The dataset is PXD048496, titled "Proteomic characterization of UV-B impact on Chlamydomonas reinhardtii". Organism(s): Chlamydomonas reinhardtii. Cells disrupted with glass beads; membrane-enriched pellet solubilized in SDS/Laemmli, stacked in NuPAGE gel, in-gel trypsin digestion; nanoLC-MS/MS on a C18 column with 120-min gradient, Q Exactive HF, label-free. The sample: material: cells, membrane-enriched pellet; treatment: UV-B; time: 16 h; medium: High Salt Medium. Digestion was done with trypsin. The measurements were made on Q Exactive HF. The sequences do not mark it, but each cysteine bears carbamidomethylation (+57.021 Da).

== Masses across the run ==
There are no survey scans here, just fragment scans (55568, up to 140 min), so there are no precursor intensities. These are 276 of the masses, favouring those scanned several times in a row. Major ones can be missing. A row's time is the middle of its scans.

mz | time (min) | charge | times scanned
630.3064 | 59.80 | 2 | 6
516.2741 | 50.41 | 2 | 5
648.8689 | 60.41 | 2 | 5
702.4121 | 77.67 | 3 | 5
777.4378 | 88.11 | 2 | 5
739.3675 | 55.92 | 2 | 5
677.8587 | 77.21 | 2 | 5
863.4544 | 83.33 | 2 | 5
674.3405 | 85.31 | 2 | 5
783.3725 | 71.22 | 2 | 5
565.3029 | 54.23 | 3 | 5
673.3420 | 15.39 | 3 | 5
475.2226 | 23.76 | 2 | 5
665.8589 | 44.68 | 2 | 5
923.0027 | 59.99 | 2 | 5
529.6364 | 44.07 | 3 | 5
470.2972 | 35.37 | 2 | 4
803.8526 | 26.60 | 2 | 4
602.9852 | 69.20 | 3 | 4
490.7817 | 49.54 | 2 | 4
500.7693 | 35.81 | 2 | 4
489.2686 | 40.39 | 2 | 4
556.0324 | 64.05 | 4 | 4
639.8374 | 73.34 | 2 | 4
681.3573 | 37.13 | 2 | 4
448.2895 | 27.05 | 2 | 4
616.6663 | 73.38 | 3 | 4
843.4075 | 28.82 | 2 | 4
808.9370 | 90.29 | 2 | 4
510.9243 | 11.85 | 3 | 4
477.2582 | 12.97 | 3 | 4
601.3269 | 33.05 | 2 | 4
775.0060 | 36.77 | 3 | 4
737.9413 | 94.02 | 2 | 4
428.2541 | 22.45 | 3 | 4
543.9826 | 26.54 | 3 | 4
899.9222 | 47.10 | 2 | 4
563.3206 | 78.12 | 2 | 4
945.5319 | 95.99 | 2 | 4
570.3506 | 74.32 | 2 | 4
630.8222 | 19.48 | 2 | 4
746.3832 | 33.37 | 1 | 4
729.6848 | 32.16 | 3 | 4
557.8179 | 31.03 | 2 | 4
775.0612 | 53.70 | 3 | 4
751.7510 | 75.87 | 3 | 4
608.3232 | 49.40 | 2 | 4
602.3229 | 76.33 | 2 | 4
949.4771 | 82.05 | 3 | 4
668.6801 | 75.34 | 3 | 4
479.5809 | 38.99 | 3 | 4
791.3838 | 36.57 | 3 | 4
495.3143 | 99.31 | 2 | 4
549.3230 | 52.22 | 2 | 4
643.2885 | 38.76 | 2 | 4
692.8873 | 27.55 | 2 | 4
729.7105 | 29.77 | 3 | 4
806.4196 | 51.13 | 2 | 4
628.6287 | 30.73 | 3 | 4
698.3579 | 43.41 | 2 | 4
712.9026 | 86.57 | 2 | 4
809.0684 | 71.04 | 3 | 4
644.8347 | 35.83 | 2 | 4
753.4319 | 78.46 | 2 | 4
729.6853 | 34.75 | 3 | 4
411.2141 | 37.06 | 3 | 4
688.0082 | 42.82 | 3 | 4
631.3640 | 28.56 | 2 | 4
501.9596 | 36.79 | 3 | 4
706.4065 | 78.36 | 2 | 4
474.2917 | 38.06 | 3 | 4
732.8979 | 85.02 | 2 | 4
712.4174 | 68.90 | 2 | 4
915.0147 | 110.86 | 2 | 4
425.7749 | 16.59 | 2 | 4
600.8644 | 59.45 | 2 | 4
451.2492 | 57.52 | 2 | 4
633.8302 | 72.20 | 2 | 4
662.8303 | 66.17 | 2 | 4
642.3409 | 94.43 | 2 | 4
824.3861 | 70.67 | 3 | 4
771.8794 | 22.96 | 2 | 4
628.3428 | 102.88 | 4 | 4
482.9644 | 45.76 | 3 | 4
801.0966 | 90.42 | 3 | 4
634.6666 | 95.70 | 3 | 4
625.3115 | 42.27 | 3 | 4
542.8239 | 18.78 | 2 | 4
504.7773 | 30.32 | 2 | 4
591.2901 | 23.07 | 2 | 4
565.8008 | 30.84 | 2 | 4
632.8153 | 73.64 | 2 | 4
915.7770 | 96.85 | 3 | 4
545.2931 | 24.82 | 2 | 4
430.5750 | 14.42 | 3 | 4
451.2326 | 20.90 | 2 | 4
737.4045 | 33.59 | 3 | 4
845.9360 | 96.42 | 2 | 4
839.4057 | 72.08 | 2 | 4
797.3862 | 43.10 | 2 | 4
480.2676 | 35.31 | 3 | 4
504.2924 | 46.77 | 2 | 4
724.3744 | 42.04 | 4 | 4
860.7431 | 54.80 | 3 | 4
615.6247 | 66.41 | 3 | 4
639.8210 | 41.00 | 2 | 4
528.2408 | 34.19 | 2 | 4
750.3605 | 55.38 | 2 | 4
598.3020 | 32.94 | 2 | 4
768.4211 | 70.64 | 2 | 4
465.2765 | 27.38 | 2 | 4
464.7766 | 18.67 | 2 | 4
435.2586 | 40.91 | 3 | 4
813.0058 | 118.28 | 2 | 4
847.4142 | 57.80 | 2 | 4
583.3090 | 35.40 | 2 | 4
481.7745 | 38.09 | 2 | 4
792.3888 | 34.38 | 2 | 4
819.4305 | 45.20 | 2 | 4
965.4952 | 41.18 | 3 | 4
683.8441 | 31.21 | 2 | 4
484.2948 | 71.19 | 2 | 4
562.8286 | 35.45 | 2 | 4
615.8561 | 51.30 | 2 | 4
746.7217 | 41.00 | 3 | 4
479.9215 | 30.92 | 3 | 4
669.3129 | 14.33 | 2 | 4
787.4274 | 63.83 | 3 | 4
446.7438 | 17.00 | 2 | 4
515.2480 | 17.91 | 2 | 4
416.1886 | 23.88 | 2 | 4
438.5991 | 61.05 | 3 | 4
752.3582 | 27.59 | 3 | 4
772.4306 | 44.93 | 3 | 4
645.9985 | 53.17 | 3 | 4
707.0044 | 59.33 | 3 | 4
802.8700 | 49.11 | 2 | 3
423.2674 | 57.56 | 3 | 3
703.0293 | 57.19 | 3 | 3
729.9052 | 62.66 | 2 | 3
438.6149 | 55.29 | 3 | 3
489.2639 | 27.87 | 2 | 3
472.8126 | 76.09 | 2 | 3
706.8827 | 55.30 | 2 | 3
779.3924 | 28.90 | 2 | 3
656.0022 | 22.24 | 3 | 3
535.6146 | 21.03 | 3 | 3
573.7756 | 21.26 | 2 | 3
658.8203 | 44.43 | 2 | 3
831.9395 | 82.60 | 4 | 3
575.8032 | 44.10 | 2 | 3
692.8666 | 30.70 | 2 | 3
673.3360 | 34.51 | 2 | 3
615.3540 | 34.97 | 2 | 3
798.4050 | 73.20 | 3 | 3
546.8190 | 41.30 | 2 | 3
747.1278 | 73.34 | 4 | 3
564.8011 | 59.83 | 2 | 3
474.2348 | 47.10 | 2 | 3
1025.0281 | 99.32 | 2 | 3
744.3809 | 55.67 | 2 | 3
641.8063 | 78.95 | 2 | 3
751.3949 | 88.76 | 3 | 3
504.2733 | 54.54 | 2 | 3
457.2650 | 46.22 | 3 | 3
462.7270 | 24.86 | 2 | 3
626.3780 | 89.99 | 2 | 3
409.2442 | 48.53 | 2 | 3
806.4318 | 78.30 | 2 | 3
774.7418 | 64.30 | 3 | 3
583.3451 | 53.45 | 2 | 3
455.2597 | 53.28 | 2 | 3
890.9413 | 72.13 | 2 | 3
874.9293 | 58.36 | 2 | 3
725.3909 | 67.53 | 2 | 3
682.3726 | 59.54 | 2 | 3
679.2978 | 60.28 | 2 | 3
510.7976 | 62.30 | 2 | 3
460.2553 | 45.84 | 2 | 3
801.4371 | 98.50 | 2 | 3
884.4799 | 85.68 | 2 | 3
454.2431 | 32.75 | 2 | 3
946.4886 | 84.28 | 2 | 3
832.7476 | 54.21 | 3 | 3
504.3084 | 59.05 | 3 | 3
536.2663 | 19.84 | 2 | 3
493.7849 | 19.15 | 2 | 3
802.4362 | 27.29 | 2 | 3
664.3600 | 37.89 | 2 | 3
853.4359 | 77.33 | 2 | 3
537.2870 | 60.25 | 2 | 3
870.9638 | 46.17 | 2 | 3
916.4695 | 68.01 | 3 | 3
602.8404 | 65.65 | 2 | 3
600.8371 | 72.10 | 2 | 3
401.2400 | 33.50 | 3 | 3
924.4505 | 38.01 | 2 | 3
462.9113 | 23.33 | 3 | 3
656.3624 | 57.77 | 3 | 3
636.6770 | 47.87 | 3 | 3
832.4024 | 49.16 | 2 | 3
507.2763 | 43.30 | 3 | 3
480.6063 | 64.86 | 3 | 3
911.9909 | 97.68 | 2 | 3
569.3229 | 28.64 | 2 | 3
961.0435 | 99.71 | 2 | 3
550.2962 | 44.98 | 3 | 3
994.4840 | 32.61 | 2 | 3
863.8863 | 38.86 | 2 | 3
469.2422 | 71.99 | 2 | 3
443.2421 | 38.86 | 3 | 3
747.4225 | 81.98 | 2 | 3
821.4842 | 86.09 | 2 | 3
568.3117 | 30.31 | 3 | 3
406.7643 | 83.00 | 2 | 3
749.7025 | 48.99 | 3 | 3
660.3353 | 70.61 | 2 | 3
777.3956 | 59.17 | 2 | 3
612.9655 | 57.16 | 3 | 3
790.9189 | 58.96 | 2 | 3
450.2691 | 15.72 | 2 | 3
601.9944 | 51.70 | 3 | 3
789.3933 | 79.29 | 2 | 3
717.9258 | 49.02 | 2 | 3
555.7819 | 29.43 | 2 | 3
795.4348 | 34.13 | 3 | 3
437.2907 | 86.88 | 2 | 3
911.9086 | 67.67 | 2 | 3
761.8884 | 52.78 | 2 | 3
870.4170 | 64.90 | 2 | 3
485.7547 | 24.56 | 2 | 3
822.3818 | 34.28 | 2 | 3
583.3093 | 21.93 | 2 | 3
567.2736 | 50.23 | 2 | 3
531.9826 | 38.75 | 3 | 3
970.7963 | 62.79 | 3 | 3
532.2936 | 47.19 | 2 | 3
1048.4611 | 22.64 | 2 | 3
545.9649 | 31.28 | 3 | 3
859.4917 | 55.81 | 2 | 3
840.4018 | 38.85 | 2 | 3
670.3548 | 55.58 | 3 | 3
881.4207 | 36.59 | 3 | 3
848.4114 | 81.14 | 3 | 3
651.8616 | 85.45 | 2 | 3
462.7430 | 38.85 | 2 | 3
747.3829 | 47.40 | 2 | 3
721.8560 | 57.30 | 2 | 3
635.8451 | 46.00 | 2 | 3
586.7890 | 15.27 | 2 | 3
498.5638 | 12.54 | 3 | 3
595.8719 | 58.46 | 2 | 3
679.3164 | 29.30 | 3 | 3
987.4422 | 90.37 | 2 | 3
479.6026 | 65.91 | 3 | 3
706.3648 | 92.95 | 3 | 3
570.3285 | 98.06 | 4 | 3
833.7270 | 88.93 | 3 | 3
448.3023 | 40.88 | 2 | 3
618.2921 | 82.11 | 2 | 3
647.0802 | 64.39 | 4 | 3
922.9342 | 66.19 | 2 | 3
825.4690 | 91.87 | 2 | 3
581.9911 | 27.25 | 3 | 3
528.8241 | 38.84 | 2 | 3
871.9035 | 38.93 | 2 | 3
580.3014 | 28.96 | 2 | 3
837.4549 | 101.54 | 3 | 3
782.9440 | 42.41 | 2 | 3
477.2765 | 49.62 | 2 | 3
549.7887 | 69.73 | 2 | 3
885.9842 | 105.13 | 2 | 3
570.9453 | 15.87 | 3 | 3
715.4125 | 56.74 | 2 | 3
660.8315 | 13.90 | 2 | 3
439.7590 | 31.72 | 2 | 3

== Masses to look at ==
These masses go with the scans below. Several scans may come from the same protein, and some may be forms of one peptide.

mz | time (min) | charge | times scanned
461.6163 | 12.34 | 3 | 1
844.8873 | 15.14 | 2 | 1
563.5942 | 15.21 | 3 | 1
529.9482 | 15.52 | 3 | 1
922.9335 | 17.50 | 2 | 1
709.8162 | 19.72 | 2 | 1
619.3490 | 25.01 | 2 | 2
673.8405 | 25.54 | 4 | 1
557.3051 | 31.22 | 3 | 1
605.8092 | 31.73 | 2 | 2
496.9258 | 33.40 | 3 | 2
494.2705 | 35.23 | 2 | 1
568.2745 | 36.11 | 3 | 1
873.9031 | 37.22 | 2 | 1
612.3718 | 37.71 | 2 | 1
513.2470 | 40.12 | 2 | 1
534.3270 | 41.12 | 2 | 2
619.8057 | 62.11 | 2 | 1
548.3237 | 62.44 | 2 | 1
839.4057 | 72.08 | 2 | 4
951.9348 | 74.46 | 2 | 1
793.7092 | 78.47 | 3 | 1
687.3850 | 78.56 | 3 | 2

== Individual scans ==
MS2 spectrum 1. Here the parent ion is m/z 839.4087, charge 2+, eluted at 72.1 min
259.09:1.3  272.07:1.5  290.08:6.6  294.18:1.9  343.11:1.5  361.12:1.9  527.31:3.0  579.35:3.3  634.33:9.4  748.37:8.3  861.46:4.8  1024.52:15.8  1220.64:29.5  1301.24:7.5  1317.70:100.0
First choice: [+27.9949]-M[+15.9949]NAPPVYLNPFTNR, good, 85%
Source protein: Cytochrome c oxidase subunit (COX90, Q8LK22)
Matched peaks: 634.33: y5; 748.37: y6; 861.46: y7; 1024.52: y8; 1220.64: y10; 1317.70: y11; 290.08: b2; 361.12: b3; 272.07: b2-H2O; 343.11: b3-H2O; 294.18: PPV internal

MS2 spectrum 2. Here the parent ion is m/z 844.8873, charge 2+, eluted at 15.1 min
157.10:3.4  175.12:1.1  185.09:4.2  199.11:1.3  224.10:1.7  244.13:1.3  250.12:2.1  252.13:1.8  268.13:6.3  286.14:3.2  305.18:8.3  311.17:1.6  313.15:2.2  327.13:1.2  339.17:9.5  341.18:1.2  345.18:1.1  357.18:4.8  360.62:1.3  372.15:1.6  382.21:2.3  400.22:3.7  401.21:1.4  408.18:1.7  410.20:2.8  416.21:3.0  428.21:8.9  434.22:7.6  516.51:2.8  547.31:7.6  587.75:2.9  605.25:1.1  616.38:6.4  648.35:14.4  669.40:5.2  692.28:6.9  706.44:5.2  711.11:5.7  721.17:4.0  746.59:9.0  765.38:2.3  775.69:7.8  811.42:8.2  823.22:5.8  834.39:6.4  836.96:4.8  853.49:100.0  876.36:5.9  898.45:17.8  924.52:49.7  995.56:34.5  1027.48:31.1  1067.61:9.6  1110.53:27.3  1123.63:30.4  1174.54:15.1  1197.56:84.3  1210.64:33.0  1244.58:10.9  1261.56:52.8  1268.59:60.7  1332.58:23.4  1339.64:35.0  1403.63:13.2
First choice: SPTAASM[+15.9949]ESYTLEGTK, firm, 99%
Source protein: Uncharacterized protein (CHLRE_01g051500v5, A8HNG8)
Matched peaks: 305.18: y3; 434.22: y4; 547.31: y5; 648.35: y6; 811.42: y7; 898.45: y8; 1027.48: y9; 1174.54: y10; 1261.56: y11; 1332.58: y12; 1403.63: y13; 185.09: b2; 286.14: b3; 357.18: b4; 428.21: b5; 416.21: y4-H2O; 1110.53: y10-CH4SO; 1197.56: y11-CH4SO; 1268.59: y12-CH4SO; 1339.64: y13-CH4SO; 268.13: b3-H2O; 339.17: b4-H2O; 410.20: b5-H2O; 157.10: a2; 400.22: a5; 244.13: TAA internal; 401.21: TLEG internal
Probable second peptide in the scan: AGSSSSSGAAAPSPAAAALR (2+, m/z 843.92): 175.12: y1; 692.28: b9; 853.49: y9; 924.52: y10; 995.56: y11; 1123.63: y13

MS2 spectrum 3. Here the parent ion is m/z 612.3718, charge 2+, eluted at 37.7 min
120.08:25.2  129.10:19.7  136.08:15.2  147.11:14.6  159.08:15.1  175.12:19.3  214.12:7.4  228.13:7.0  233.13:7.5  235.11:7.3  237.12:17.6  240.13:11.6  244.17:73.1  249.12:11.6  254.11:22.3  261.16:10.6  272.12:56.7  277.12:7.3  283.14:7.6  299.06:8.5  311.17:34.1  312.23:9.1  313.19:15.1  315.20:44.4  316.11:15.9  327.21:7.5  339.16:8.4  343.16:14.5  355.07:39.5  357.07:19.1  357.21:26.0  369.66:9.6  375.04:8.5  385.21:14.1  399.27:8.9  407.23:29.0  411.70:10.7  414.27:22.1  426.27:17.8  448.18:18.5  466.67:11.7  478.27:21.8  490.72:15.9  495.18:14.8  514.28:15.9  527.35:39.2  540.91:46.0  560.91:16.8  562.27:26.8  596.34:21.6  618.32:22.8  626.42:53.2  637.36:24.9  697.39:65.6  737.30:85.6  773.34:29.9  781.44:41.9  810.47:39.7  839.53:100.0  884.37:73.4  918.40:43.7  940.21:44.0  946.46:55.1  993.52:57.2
First choice: K[+27.9949]DINVVLVAPK, tentative, 55%; or [+27.9949]-KDINVVLVAPK, speculative, 25%
The doubt is over which residue is modified.
Source protein: Acetohydroxy-acid reductoisomerase (CHLRE_10g434750v5, A8IAT4)
Matched peaks under the best match: 147.11: y1; 244.17: y2; 315.20: y3; 414.27: y4; 527.35: y5; 626.42: y6; 839.53: y8; 272.12: b2; 385.21: b3; 697.39: b6; 810.47: b7; 254.11: b2-H2O; 129.10: a1; 357.21: a3; 312.23: VVL internal; 313.19: NVV internal; 343.16: DIN internal; 426.27: INVV internal

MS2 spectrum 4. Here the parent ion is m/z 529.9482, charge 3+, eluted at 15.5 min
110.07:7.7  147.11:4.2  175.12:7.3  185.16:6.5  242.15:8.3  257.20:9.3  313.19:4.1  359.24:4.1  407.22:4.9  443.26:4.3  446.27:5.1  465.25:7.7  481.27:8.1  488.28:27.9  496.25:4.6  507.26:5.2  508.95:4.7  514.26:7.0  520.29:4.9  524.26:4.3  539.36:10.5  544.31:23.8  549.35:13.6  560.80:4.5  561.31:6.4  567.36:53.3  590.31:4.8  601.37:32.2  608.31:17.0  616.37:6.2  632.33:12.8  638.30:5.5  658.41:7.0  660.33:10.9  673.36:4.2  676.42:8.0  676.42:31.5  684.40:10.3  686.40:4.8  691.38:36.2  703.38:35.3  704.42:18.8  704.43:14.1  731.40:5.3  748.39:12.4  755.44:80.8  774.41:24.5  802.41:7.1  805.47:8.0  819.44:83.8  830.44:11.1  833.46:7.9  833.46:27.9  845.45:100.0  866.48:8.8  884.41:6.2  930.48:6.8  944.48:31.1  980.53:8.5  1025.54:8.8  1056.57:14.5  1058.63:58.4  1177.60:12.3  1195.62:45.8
First choice: IRIPSHEFTGGM[+15.9949]VK, firm, 99%
Source protein: Uncharacterized protein (CHLRE_01g051500v5, A8HNG8)
Matched peaks: 147.11: y1; 507.26: y5; 608.31: y6; 567.36: b5; 704.42: b6; 833.46: b7; 980.53: b8; 1195.62: b11; 443.26: y5-CH4SO; 544.31: y6-CH4SO; 691.38: y7-CH4SO; 549.35: b5-H2O; 686.40: b6-H2O; 560.80: b10-H2O(2+); 1177.60: b11-H2O; 539.36: a5; 676.42: a6; 805.47: a7; 110.07: imm(H)

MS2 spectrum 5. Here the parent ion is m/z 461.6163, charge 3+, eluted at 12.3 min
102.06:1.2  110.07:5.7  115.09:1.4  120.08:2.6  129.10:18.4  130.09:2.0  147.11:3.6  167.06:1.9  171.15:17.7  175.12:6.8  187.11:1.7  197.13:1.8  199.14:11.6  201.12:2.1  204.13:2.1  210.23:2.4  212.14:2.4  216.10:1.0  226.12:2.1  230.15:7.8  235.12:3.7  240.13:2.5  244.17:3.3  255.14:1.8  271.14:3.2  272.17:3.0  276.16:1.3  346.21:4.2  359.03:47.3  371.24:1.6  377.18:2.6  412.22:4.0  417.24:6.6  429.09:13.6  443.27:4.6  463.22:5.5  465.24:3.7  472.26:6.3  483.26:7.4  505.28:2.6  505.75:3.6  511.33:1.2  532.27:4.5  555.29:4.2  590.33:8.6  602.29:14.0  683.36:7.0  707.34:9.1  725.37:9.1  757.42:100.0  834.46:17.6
First choice: VVVVTKPATAAAAGK, firm, 99%
Source protein: RNA helicase (CHLRE_12g540200v5, A0A2K3D6Z4)
Matched peaks: 147.11: y1; 204.13: y2; 346.21: y4; 417.24: y5; 757.42: y9; 443.27: y10(2+); 199.14: b2; 129.10: y1-H2O; 130.09: y1-NH3; 187.11: y2-NH3; 171.15: a2; 412.22: PATAA internal; 483.26: PATAAA internal

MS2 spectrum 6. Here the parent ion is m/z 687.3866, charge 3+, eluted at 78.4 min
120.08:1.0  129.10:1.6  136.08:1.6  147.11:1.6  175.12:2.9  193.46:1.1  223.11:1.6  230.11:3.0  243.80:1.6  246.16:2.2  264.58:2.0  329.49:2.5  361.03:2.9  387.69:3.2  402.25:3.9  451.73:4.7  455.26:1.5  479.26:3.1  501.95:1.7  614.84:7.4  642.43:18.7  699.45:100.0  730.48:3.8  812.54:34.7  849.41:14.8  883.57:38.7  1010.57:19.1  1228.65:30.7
First choice: KEIGYSNGAVSAALGGLLLAR, good, 90%
Source protein: Uncharacterized protein (CHLRE_07g349200v5, A0A2K3DL49)
Matched peaks: 175.12: y1; 246.16: y2; 642.43: y6; 699.45: y7; 812.54: y8; 883.57: y9; 849.41: b8; 387.69: b7-H2O(2+); 230.11: SAA internal; 136.08: imm(Y)

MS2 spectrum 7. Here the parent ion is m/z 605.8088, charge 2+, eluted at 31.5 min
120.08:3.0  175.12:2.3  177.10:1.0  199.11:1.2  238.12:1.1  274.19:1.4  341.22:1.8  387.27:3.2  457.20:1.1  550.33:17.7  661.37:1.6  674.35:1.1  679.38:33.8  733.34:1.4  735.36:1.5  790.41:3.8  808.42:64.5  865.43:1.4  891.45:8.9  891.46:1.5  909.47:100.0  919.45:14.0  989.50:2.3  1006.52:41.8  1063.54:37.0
First choice: FGPTEEYIVR, firm, 99%
Source protein: Acetohydroxy-acid reductoisomerase (CHLRE_10g434750v5, A8IAT4)
Matched peaks: 175.12: y1; 274.19: y2; 387.27: y3; 550.33: y4; 679.38: y5; 808.42: y6; 909.47: y7; 1006.52: y8; 1063.54: y9; 661.37: y5-H2O; 790.41: y6-H2O; 891.46: y7-H2O; 989.50: y8-NH3; 177.10: a2; 199.11: PT internal; 733.34: PTEEYI internal; 120.08: imm(F)

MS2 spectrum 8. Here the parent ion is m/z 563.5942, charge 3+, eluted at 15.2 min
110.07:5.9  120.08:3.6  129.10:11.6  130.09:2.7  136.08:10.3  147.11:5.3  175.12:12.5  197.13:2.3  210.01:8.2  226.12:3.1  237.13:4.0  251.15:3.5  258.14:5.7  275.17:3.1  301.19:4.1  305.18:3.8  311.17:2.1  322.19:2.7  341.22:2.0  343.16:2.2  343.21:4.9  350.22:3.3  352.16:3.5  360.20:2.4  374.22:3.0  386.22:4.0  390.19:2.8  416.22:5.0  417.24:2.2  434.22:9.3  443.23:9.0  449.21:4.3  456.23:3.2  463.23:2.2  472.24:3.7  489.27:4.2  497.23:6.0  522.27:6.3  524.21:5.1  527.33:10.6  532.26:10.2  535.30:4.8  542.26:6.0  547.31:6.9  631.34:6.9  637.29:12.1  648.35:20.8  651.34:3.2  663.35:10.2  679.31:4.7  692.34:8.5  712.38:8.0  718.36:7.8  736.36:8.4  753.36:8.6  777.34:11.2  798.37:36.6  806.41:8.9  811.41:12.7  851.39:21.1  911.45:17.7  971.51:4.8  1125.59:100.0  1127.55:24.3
The same neutral mass as scan 2, in a different charge state and at about the same time. Recurring here: that scan's y3, y4, y5, y6 and y7.
First choice: SPTAASM[+15.9949]ESYTLEGTK, good, 90%
Source protein: Uncharacterized protein (CHLRE_01g051500v5, A8HNG8)
Matched peaks: 147.11: y1; 305.18: y3; 434.22: y4; 547.31: y5; 648.35: y6; 811.41: y7; 129.10: y1-H2O; 130.09: y1-NH3; 416.22: y4-H2O; 631.34: y6-NH3; 497.23: b6-H2O; 258.14: a3; 542.26: prec-CH4SO(3+); 136.08: imm(Y)

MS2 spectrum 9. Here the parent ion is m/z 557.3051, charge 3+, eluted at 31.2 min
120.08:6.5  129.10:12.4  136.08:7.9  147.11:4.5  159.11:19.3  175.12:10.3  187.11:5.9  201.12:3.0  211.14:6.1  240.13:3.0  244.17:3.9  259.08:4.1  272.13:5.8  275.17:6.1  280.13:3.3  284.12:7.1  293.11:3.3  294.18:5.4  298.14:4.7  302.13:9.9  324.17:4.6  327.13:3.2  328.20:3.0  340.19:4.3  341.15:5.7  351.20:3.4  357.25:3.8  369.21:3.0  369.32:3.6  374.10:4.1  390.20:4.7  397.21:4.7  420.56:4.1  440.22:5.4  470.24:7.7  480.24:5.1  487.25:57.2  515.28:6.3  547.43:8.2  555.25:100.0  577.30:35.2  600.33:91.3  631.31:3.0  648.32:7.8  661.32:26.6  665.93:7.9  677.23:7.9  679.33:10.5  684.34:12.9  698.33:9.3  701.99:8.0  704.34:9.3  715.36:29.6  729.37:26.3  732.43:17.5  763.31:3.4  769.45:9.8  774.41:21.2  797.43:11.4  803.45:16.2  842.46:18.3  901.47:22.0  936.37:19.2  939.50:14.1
First choice: VSHVGFGLVLGEDGKR, good, 90%
Source protein: arginine--tRNA ligase (CHLRE_03g143887v5, A0A2K3DV46)
Matched peaks: 175.12: y1; 661.32: y6; 774.41: y7; 187.11: b2; 324.17: b3; 684.34: b7; 797.43: b8; 159.11: a2; 120.08: imm(F)

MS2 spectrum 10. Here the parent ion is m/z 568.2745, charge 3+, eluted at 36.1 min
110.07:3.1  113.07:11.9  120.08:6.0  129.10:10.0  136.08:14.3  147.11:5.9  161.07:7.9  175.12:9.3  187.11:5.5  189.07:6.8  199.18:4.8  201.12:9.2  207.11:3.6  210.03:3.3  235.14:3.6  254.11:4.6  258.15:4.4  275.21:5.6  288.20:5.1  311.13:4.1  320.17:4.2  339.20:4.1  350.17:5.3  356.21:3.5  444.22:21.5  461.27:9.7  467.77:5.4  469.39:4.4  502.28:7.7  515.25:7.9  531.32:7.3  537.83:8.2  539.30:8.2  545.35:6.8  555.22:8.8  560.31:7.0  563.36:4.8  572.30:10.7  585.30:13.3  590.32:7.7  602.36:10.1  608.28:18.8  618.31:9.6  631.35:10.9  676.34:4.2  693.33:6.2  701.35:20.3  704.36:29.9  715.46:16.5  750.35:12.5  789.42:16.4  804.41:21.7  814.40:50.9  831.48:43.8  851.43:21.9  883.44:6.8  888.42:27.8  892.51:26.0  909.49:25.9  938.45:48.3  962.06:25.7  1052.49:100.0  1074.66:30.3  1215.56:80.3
First choice: GMLSVYNSFNEADKK, firm, 99%
Source protein: Acetohydroxy-acid reductoisomerase (CHLRE_10g434750v5, A8IAT4)
Matched peaks: 147.11: y1; 275.21: y2; 461.27: y4; 590.32: y5; 704.36: y6; 851.43: y7; 938.45: y8; 1052.49: y9; 1215.56: y10; 608.28: y10(2+); 189.07: b2; 129.10: y1-H2O; 187.11: y3-NH3(2+); 572.30: y5-H2O; 814.40: y14-H2O(2+); 161.07: a2; 201.12: LS internal; 120.08: imm(F); 136.08: imm(Y)

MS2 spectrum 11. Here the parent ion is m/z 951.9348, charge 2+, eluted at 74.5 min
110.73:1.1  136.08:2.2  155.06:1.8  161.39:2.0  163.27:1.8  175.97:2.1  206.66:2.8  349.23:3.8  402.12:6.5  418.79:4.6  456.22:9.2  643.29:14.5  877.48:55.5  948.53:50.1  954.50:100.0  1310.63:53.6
First choice: YWGDACAMAGASGFLVAR, tentative, 60%
Source protein: Uncharacterized protein (CHLRE_07g349200v5, A0A2K3DL49), if the peptide is right
Matched peaks: 877.48: y9; 948.53: y10; 1310.63: y13; 136.08: imm(Y)

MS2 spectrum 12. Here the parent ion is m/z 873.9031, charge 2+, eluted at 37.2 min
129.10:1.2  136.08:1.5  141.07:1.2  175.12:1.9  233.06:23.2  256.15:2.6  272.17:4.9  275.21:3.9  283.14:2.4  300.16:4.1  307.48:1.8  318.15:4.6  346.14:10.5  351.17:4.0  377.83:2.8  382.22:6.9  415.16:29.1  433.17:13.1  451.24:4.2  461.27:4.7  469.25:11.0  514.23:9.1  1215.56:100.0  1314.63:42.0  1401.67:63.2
First choice: [+27.9949]-GM[+15.9949]LSVYNSFNEADKK, tentative, 40%
Source protein: Acetohydroxy-acid reductoisomerase (CHLRE_10g434750v5, A8IAT4), if the peptide is right
Matched peaks: 275.21: y2; 461.27: y4; 1215.56: y10; 1314.63: y11; 1401.67: y12; 233.06: b2; 346.14: b3; 433.17: b4; 129.10: y1-H2O; 415.16: b4-H2O; 514.23: b5-H2O; 318.15: a3; 136.08: imm(Y)

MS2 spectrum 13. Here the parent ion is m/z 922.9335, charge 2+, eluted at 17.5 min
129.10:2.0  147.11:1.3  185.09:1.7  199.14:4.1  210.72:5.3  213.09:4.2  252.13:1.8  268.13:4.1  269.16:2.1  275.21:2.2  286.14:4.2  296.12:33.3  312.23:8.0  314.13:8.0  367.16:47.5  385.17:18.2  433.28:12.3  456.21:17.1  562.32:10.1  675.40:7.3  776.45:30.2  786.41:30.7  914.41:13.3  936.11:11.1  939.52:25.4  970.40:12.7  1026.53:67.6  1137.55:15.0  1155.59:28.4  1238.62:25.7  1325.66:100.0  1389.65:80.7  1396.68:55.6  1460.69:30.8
First choice: [+27.9949]-SPTAASM[+15.9949]ESYTLEGTKK, good, 85%
Source protein: Uncharacterized protein (CHLRE_01g051500v5, A8HNG8)
Matched peaks: 147.11: y1; 275.21: y2; 433.28: y4; 562.32: y5; 675.40: y6; 776.45: y7; 939.52: y8; 1026.53: y9; 1155.59: y10; 1389.65: y12; 1460.69: y13; 213.09: b2; 314.13: b3; 385.17: b4; 456.21: b5; 129.10: y1-H2O; 1325.66: y12-CH4SO; 296.12: b3-H2O; 367.16: b4-H2O; 185.09: a2; 286.14: a3; 914.41: prec-NH3(2+)

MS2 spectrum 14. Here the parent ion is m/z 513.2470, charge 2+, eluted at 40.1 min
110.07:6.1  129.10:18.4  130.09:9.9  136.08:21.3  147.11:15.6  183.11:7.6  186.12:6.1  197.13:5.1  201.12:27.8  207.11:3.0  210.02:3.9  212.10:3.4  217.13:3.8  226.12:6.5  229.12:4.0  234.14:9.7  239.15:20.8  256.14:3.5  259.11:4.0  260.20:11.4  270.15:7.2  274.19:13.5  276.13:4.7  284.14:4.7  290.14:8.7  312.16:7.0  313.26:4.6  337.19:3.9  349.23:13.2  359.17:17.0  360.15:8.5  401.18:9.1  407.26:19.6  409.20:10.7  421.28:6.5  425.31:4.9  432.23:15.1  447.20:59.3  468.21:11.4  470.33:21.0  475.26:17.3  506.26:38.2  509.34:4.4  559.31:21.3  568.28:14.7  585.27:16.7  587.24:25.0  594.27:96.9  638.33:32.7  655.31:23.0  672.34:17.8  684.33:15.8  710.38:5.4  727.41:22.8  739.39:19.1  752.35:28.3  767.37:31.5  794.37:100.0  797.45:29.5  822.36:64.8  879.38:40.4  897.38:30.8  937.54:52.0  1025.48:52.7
First choice: [+27.9949]-FDRFPMGK, fair, 80%
Source protein: Acetohydroxy-acid reductoisomerase (CHLRE_10g434750v5, A8IAT4), if the peptide is right
Matched peaks: 147.11: y1; 432.23: y4; 447.20: b3; 594.27: b4; 822.36: b6; 879.38: b7; 129.10: y1-H2O; 130.09: y1-NH3; 186.12: y2-H2O; 794.37: a6

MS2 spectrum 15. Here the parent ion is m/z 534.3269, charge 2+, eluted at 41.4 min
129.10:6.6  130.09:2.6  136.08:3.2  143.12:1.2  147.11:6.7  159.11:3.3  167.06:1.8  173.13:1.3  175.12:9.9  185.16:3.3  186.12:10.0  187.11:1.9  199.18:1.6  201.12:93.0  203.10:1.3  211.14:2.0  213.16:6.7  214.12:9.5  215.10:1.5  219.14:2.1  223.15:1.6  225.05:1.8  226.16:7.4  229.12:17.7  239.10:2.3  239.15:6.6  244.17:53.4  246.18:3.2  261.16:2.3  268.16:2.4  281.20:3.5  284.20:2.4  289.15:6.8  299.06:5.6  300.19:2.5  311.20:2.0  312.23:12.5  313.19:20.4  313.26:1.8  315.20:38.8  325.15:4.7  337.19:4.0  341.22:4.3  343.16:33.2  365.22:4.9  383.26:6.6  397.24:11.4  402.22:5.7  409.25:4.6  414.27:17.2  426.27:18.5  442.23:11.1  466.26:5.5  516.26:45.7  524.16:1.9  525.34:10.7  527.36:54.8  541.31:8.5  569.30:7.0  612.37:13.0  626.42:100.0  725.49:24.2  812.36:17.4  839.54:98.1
First choice: DINVVLVAPK, firm, 99%
Source protein: Acetohydroxy-acid reductoisomerase (CHLRE_10g434750v5, A8IAT4)
Matched peaks: 147.11: y1; 244.17: y2; 315.20: y3; 414.27: y4; 527.36: y5; 626.42: y6; 725.49: y7; 839.54: y8; 229.12: b2; 343.16: b3; 442.23: b4; 129.10: y1-H2O; 130.09: y1-NH3; 226.16: y2-H2O; 397.24: y4-NH3; 325.15: b3-H2O; 201.12: a2; 185.16: VL-CO internal; 186.12: NV-CO internal; 213.16: VL internal; 214.12: NV internal; 268.16: VAP internal; 284.20: LVA internal; 312.23: VVL internal; 313.19: NVV internal; 383.26: VLVA internal; 426.27: INVV internal

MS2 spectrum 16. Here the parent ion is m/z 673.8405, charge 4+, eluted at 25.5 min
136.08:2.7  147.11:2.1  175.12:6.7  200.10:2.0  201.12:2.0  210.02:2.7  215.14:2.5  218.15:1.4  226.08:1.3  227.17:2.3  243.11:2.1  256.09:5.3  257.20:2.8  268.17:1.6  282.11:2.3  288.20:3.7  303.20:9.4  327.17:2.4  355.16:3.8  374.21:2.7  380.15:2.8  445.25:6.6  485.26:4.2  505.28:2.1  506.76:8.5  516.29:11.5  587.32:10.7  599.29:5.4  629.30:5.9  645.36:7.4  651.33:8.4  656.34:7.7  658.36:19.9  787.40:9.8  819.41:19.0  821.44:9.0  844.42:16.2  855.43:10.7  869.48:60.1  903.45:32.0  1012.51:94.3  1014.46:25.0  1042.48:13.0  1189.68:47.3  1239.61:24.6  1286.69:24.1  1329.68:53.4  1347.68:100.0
First choice: ILSEAAAAQAAGQGQGQGAPAGEAAAAAGAR, good, 90%
Source protein: 3-hydroxyisobutyrate dehydrogenase (CHLRE_14g630859v5, A0A2K3CYQ5)
Matched peaks: 175.12: y1; 374.21: y4; 445.25: y5; 516.29: y6; 587.32: y7; 658.36: y8; 787.40: y9; 844.42: y10; 1012.51: y12; 506.76: y12(2+); 227.17: b2; 200.10: AAG internal; 243.11: GQG internal; 355.16: PAGE internal

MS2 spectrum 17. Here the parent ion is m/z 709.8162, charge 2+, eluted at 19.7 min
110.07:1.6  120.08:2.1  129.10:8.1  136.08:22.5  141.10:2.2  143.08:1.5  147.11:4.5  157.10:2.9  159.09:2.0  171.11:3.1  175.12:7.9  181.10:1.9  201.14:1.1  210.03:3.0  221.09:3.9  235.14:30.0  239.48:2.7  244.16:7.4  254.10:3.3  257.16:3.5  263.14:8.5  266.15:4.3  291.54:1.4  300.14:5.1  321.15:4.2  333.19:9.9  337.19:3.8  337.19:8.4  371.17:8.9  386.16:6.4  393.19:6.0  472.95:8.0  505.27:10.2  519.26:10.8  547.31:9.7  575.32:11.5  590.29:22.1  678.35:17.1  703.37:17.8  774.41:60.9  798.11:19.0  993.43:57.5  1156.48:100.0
First choice: YVYGSGSDAGEWK, firm, 99%
Source protein: 3-hydroxyisobutyrate dehydrogenase (CHLRE_14g630859v5, A0A2K3CYQ5)
Matched peaks: 147.11: y1; 333.19: y2; 519.26: y4; 590.29: y5; 993.43: y10; 1156.48: y11; 263.14: b2; 129.10: y1-H2O; 235.14: a2; 221.09: YG internal; 136.08: imm(Y); 159.09: imm(W)

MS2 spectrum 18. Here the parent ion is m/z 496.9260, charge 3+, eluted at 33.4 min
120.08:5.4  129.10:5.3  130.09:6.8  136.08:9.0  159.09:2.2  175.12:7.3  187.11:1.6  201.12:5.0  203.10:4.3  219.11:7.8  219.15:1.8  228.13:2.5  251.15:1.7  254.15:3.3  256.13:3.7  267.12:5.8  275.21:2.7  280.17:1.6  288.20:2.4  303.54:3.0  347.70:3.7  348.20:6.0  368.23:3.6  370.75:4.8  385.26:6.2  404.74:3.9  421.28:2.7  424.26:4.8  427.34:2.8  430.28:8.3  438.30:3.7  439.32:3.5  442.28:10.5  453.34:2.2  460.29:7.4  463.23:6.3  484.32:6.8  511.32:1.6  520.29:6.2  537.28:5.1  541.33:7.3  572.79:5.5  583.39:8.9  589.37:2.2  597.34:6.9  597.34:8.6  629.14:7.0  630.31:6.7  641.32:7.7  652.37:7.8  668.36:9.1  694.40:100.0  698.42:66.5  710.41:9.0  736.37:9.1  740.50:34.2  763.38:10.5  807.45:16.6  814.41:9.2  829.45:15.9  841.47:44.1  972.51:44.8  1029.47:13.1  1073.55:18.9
First choice: TTAAATMFPHLTAR, firm, 99%
Source protein: Uncharacterized protein (CHLRE_13g573900v5, A8HSY0)
Matched peaks: 175.12: y1; 460.29: y4; 597.34: y5; 694.40: y6; 347.70: y6(2+); 841.47: y7; 972.51: y8; 1073.55: y9; 537.28: y9(2+); 572.79: y10(2+); 203.10: b2; 1029.47: b10; 442.28: y4-H2O; 256.13: b3-H2O; 251.15: HL internal; 348.20: PHL internal; 120.08: imm(F)

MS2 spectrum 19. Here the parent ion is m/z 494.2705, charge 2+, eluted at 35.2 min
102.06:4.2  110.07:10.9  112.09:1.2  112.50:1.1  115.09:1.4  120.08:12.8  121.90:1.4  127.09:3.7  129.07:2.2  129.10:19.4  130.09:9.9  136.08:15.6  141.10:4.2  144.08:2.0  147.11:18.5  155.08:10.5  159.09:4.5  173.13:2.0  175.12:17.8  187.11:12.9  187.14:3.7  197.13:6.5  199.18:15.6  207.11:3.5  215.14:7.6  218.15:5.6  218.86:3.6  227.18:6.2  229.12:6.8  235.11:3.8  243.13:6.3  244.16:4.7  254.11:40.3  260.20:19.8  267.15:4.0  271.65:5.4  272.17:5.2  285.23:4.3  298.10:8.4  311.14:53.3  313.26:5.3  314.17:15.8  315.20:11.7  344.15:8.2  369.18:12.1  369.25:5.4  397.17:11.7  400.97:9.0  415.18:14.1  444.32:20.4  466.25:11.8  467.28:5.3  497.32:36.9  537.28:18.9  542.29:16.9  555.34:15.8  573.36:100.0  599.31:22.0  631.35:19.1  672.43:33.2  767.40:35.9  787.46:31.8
First choice: EADVEALLK, firm, 99%
Source protein: Uncharacterized protein (CHLRE_04g221250v5, A0A2K3DU99)
Matched peaks: 147.11: y1; 260.20: y2; 444.32: y4; 573.36: y5; 672.43: y6; 787.46: y7; 415.18: b4; 129.10: y1-H2O; 130.09: y1-NH3; 555.34: y5-H2O; 298.10: b3-H2O; 397.17: b4-H2O; 102.06: a1; 314.17: EAL internal; 344.15: DVE internal

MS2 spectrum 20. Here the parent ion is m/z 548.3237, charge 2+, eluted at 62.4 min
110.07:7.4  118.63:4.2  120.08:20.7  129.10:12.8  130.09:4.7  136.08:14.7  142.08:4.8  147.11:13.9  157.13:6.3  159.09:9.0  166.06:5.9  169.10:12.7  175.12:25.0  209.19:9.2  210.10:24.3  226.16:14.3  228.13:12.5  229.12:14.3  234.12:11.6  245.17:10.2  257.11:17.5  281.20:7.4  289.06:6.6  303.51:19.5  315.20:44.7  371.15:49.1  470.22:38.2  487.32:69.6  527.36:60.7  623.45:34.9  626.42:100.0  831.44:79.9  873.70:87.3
Against scan 15, the neutral mass is about 27.99 Da heavier. The peaks in common include that scan's y1, y3, y5 and y6. Moved by the same mass: scan 15's b2 to 257.11, b3 to 371.15, b4 to 470.22.
First choice: [+27.9949]-DINVVLVAPK, good, 85%
Source protein: Acetohydroxy-acid reductoisomerase (CHLRE_10g434750v5, A8IAT4)
Matched peaks: 147.11: y1; 315.20: y3; 527.36: y5; 626.42: y6; 257.11: b2; 371.15: b3; 470.22: b4; 129.10: y1-H2O; 130.09: y1-NH3; 226.16: y2-H2O; 229.12: a2; 169.10: AP internal; 228.13: IN internal

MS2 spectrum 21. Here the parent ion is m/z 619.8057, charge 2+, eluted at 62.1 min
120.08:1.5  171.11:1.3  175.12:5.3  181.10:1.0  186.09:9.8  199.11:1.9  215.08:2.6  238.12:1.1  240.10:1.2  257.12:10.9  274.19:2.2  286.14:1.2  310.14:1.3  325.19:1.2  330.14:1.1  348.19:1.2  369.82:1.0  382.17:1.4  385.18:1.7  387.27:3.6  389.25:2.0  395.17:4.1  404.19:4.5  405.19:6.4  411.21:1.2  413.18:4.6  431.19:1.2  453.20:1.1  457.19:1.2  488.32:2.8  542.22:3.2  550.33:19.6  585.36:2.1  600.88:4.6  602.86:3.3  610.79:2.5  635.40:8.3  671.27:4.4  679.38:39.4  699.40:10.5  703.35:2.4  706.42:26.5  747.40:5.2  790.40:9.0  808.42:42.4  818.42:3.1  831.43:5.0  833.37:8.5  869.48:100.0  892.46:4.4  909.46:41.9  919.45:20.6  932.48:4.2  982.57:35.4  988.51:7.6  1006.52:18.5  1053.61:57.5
Against scan 7, the neutral mass is about 27.99 Da heavier. The peaks in common include scan 7's y1, y2, y3, y4, y5, y6, y7 and y8.
First choice: [+27.9949]-FGPTEEYIVR, good, 85%
Source protein: Acetohydroxy-acid reductoisomerase (CHLRE_10g434750v5, A8IAT4)
Matched peaks: 175.12: y1; 274.19: y2; 387.27: y3; 550.33: y4; 679.38: y5; 808.42: y6; 909.46: y7; 1006.52: y8; 330.14: b3; 431.19: b4; 790.40: y6-H2O; 988.51: y8-H2O; 215.08: b2-H2O; 413.18: b4-H2O; 542.22: b5-H2O; 671.27: b6-H2O; 610.79: prec-H2O(2+); 457.19: PTEE internal; 120.08: imm(F)

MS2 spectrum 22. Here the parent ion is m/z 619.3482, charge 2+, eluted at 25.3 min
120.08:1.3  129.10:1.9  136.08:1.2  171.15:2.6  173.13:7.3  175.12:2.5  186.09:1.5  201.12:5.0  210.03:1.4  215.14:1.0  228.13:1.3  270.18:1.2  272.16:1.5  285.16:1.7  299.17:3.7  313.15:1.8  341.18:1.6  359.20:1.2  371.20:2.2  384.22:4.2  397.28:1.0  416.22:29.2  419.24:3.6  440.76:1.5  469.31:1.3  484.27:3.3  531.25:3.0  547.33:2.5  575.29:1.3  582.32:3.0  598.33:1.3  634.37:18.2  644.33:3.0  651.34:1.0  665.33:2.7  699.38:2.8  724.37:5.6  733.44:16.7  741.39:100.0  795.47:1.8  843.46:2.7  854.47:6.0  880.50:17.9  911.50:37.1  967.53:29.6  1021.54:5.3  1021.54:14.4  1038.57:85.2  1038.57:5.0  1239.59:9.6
First choice: VVQGLPIDGPSR, firm, 99%
Source protein: Malate dehydrogenase (CHLRE_02g145800v5, A0A2K3E3Q0)
Matched peaks: 175.12: y1; 359.20: y3; 416.22: y4; 531.25: y5; 644.33: y6; 741.39: y7; 371.20: y7(2+); 854.47: y8; 911.50: y9; 384.22: b4; 724.37: y7-NH3; 1021.54: y10-H2O; 171.15: a2; 186.09: QG internal; 228.13: VQ internal; 285.16: VQG internal; 299.17: QGL internal

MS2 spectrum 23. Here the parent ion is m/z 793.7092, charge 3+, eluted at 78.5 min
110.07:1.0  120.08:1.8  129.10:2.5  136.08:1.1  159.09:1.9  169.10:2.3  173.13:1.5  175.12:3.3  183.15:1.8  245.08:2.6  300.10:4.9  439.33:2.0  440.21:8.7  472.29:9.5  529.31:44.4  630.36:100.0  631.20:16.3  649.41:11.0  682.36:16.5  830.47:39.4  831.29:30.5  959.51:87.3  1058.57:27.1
First choice: [-17.0265]-QGMSDEEAFKQSVESITGPISR, good, 90%
Source protein: Acetohydroxy-acid reductoisomerase (CHLRE_10g434750v5, A8IAT4)
Matched peaks: 175.12: y1; 472.29: y4; 529.31: y5; 630.36: y6; 830.47: y8; 959.51: y9; 300.10: b3; 631.20: b6; 831.29: b8; 245.08: DE internal; 120.08: imm(F)

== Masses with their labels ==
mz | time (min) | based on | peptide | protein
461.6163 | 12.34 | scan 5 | VVVVTKPATAAAAGK | RNA helicase (A0A2K3D6Z4)
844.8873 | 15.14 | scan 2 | SPTAASM[+15.9949]ESYTLEGTK | Uncharacterized protein (A8HNG8)
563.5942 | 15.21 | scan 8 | SPTAASM[+15.9949]ESYTLEGTK | Uncharacterized protein (A8HNG8)
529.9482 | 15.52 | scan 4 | IRIPSHEFTGGM[+15.9949]VK | Uncharacterized protein (A8HNG8)
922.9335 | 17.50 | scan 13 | [+27.9949]-SPTAASM[+15.9949]ESYTLEGTKK | Uncharacterized protein (A8HNG8)
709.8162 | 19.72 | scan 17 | YVYGSGSDAGEWK | 3-hydroxyisobutyrate dehydrogenase (A0A2K3CYQ5)
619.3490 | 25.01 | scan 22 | VVQGLPIDGPSR | Malate dehydrogenase (A0A2K3E3Q0)
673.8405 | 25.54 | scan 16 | ILSEAAAAQAAGQGQGQGAPAGEAAAAAGAR | 3-hydroxyisobutyrate dehydrogenase (A0A2K3CYQ5)
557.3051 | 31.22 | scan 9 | VSHVGFGLVLGEDGKR | arginine--tRNA ligase (A0A2K3DV46)
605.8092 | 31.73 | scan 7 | FGPTEEYIVR | Acetohydroxy-acid reductoisomerase (A8IAT4)
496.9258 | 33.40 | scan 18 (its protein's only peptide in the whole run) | TTAAATMFPHLTAR | Uncharacterized protein (A8HSY0) (rests on one peptide)
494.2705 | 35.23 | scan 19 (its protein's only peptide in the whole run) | EADVEALLK | Uncharacterized protein (A0A2K3DU99) (rests on one peptide)
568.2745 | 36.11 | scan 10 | GMLSVYNSFNEADKK | Acetohydroxy-acid reductoisomerase (A8IAT4)
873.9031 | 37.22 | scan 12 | [+27.9949]-GM[+15.9949]LSVYNSFNEADKK (only a guess) | Acetohydroxy-acid reductoisomerase (A8IAT4), if the peptide is right
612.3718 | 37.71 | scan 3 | K[+27.9949]DINVVLVAPK (site uncertain) | Acetohydroxy-acid reductoisomerase (A8IAT4)
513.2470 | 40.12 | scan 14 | [+27.9949]-FDRFPMGK (uncertain) | Acetohydroxy-acid reductoisomerase (A8IAT4), if the peptide is right
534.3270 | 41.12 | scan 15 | DINVVLVAPK | Acetohydroxy-acid reductoisomerase (A8IAT4)
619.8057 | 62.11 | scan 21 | [+27.9949]-FGPTEEYIVR | Acetohydroxy-acid reductoisomerase (A8IAT4)
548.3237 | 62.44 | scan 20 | [+27.9949]-DINVVLVAPK | Acetohydroxy-acid reductoisomerase (A8IAT4)
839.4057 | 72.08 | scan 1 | [+27.9949]-M[+15.9949]NAPPVYLNPFTNR | COX90
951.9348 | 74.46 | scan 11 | YWGDACAMAGASGFLVAR (uncertain) | Uncharacterized protein (A0A2K3DL49), if the peptide is right
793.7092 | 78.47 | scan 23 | [-17.0265]-QGMSDEEAFKQSVESITGPISR | Acetohydroxy-acid reductoisomerase (A8IAT4)
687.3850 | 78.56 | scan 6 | KEIGYSNGAVSAALGGLLLAR | Uncharacterized protein (A0A2K3DL49)

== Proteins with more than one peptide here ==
- Scans 2, 4, 8 and 13: 3 peptides of Uncharacterized protein (CHLRE_01g051500v5, A8HNG8). These scans cover residues 55-68 and 76-92 of its 117 residues.
- Scans 3, 7, 10, 15, 20, 21 and 23: 5 peptides of Acetohydroxy-acid reductoisomerase (CHLRE_10g434750v5, A8IAT4). These scans cover residues 56-65, 198-208, 297-318 and 324-338 of its 555 residues. Scans 12 and 14 may belong here too.
- Scans 16 and 17: 2 peptides of 3-hydroxyisobutyrate dehydrogenase (CHLRE_14g630859v5, A0A2K3CYQ5). These scans cover residues 59-89 and 380-392 of its 403 residues.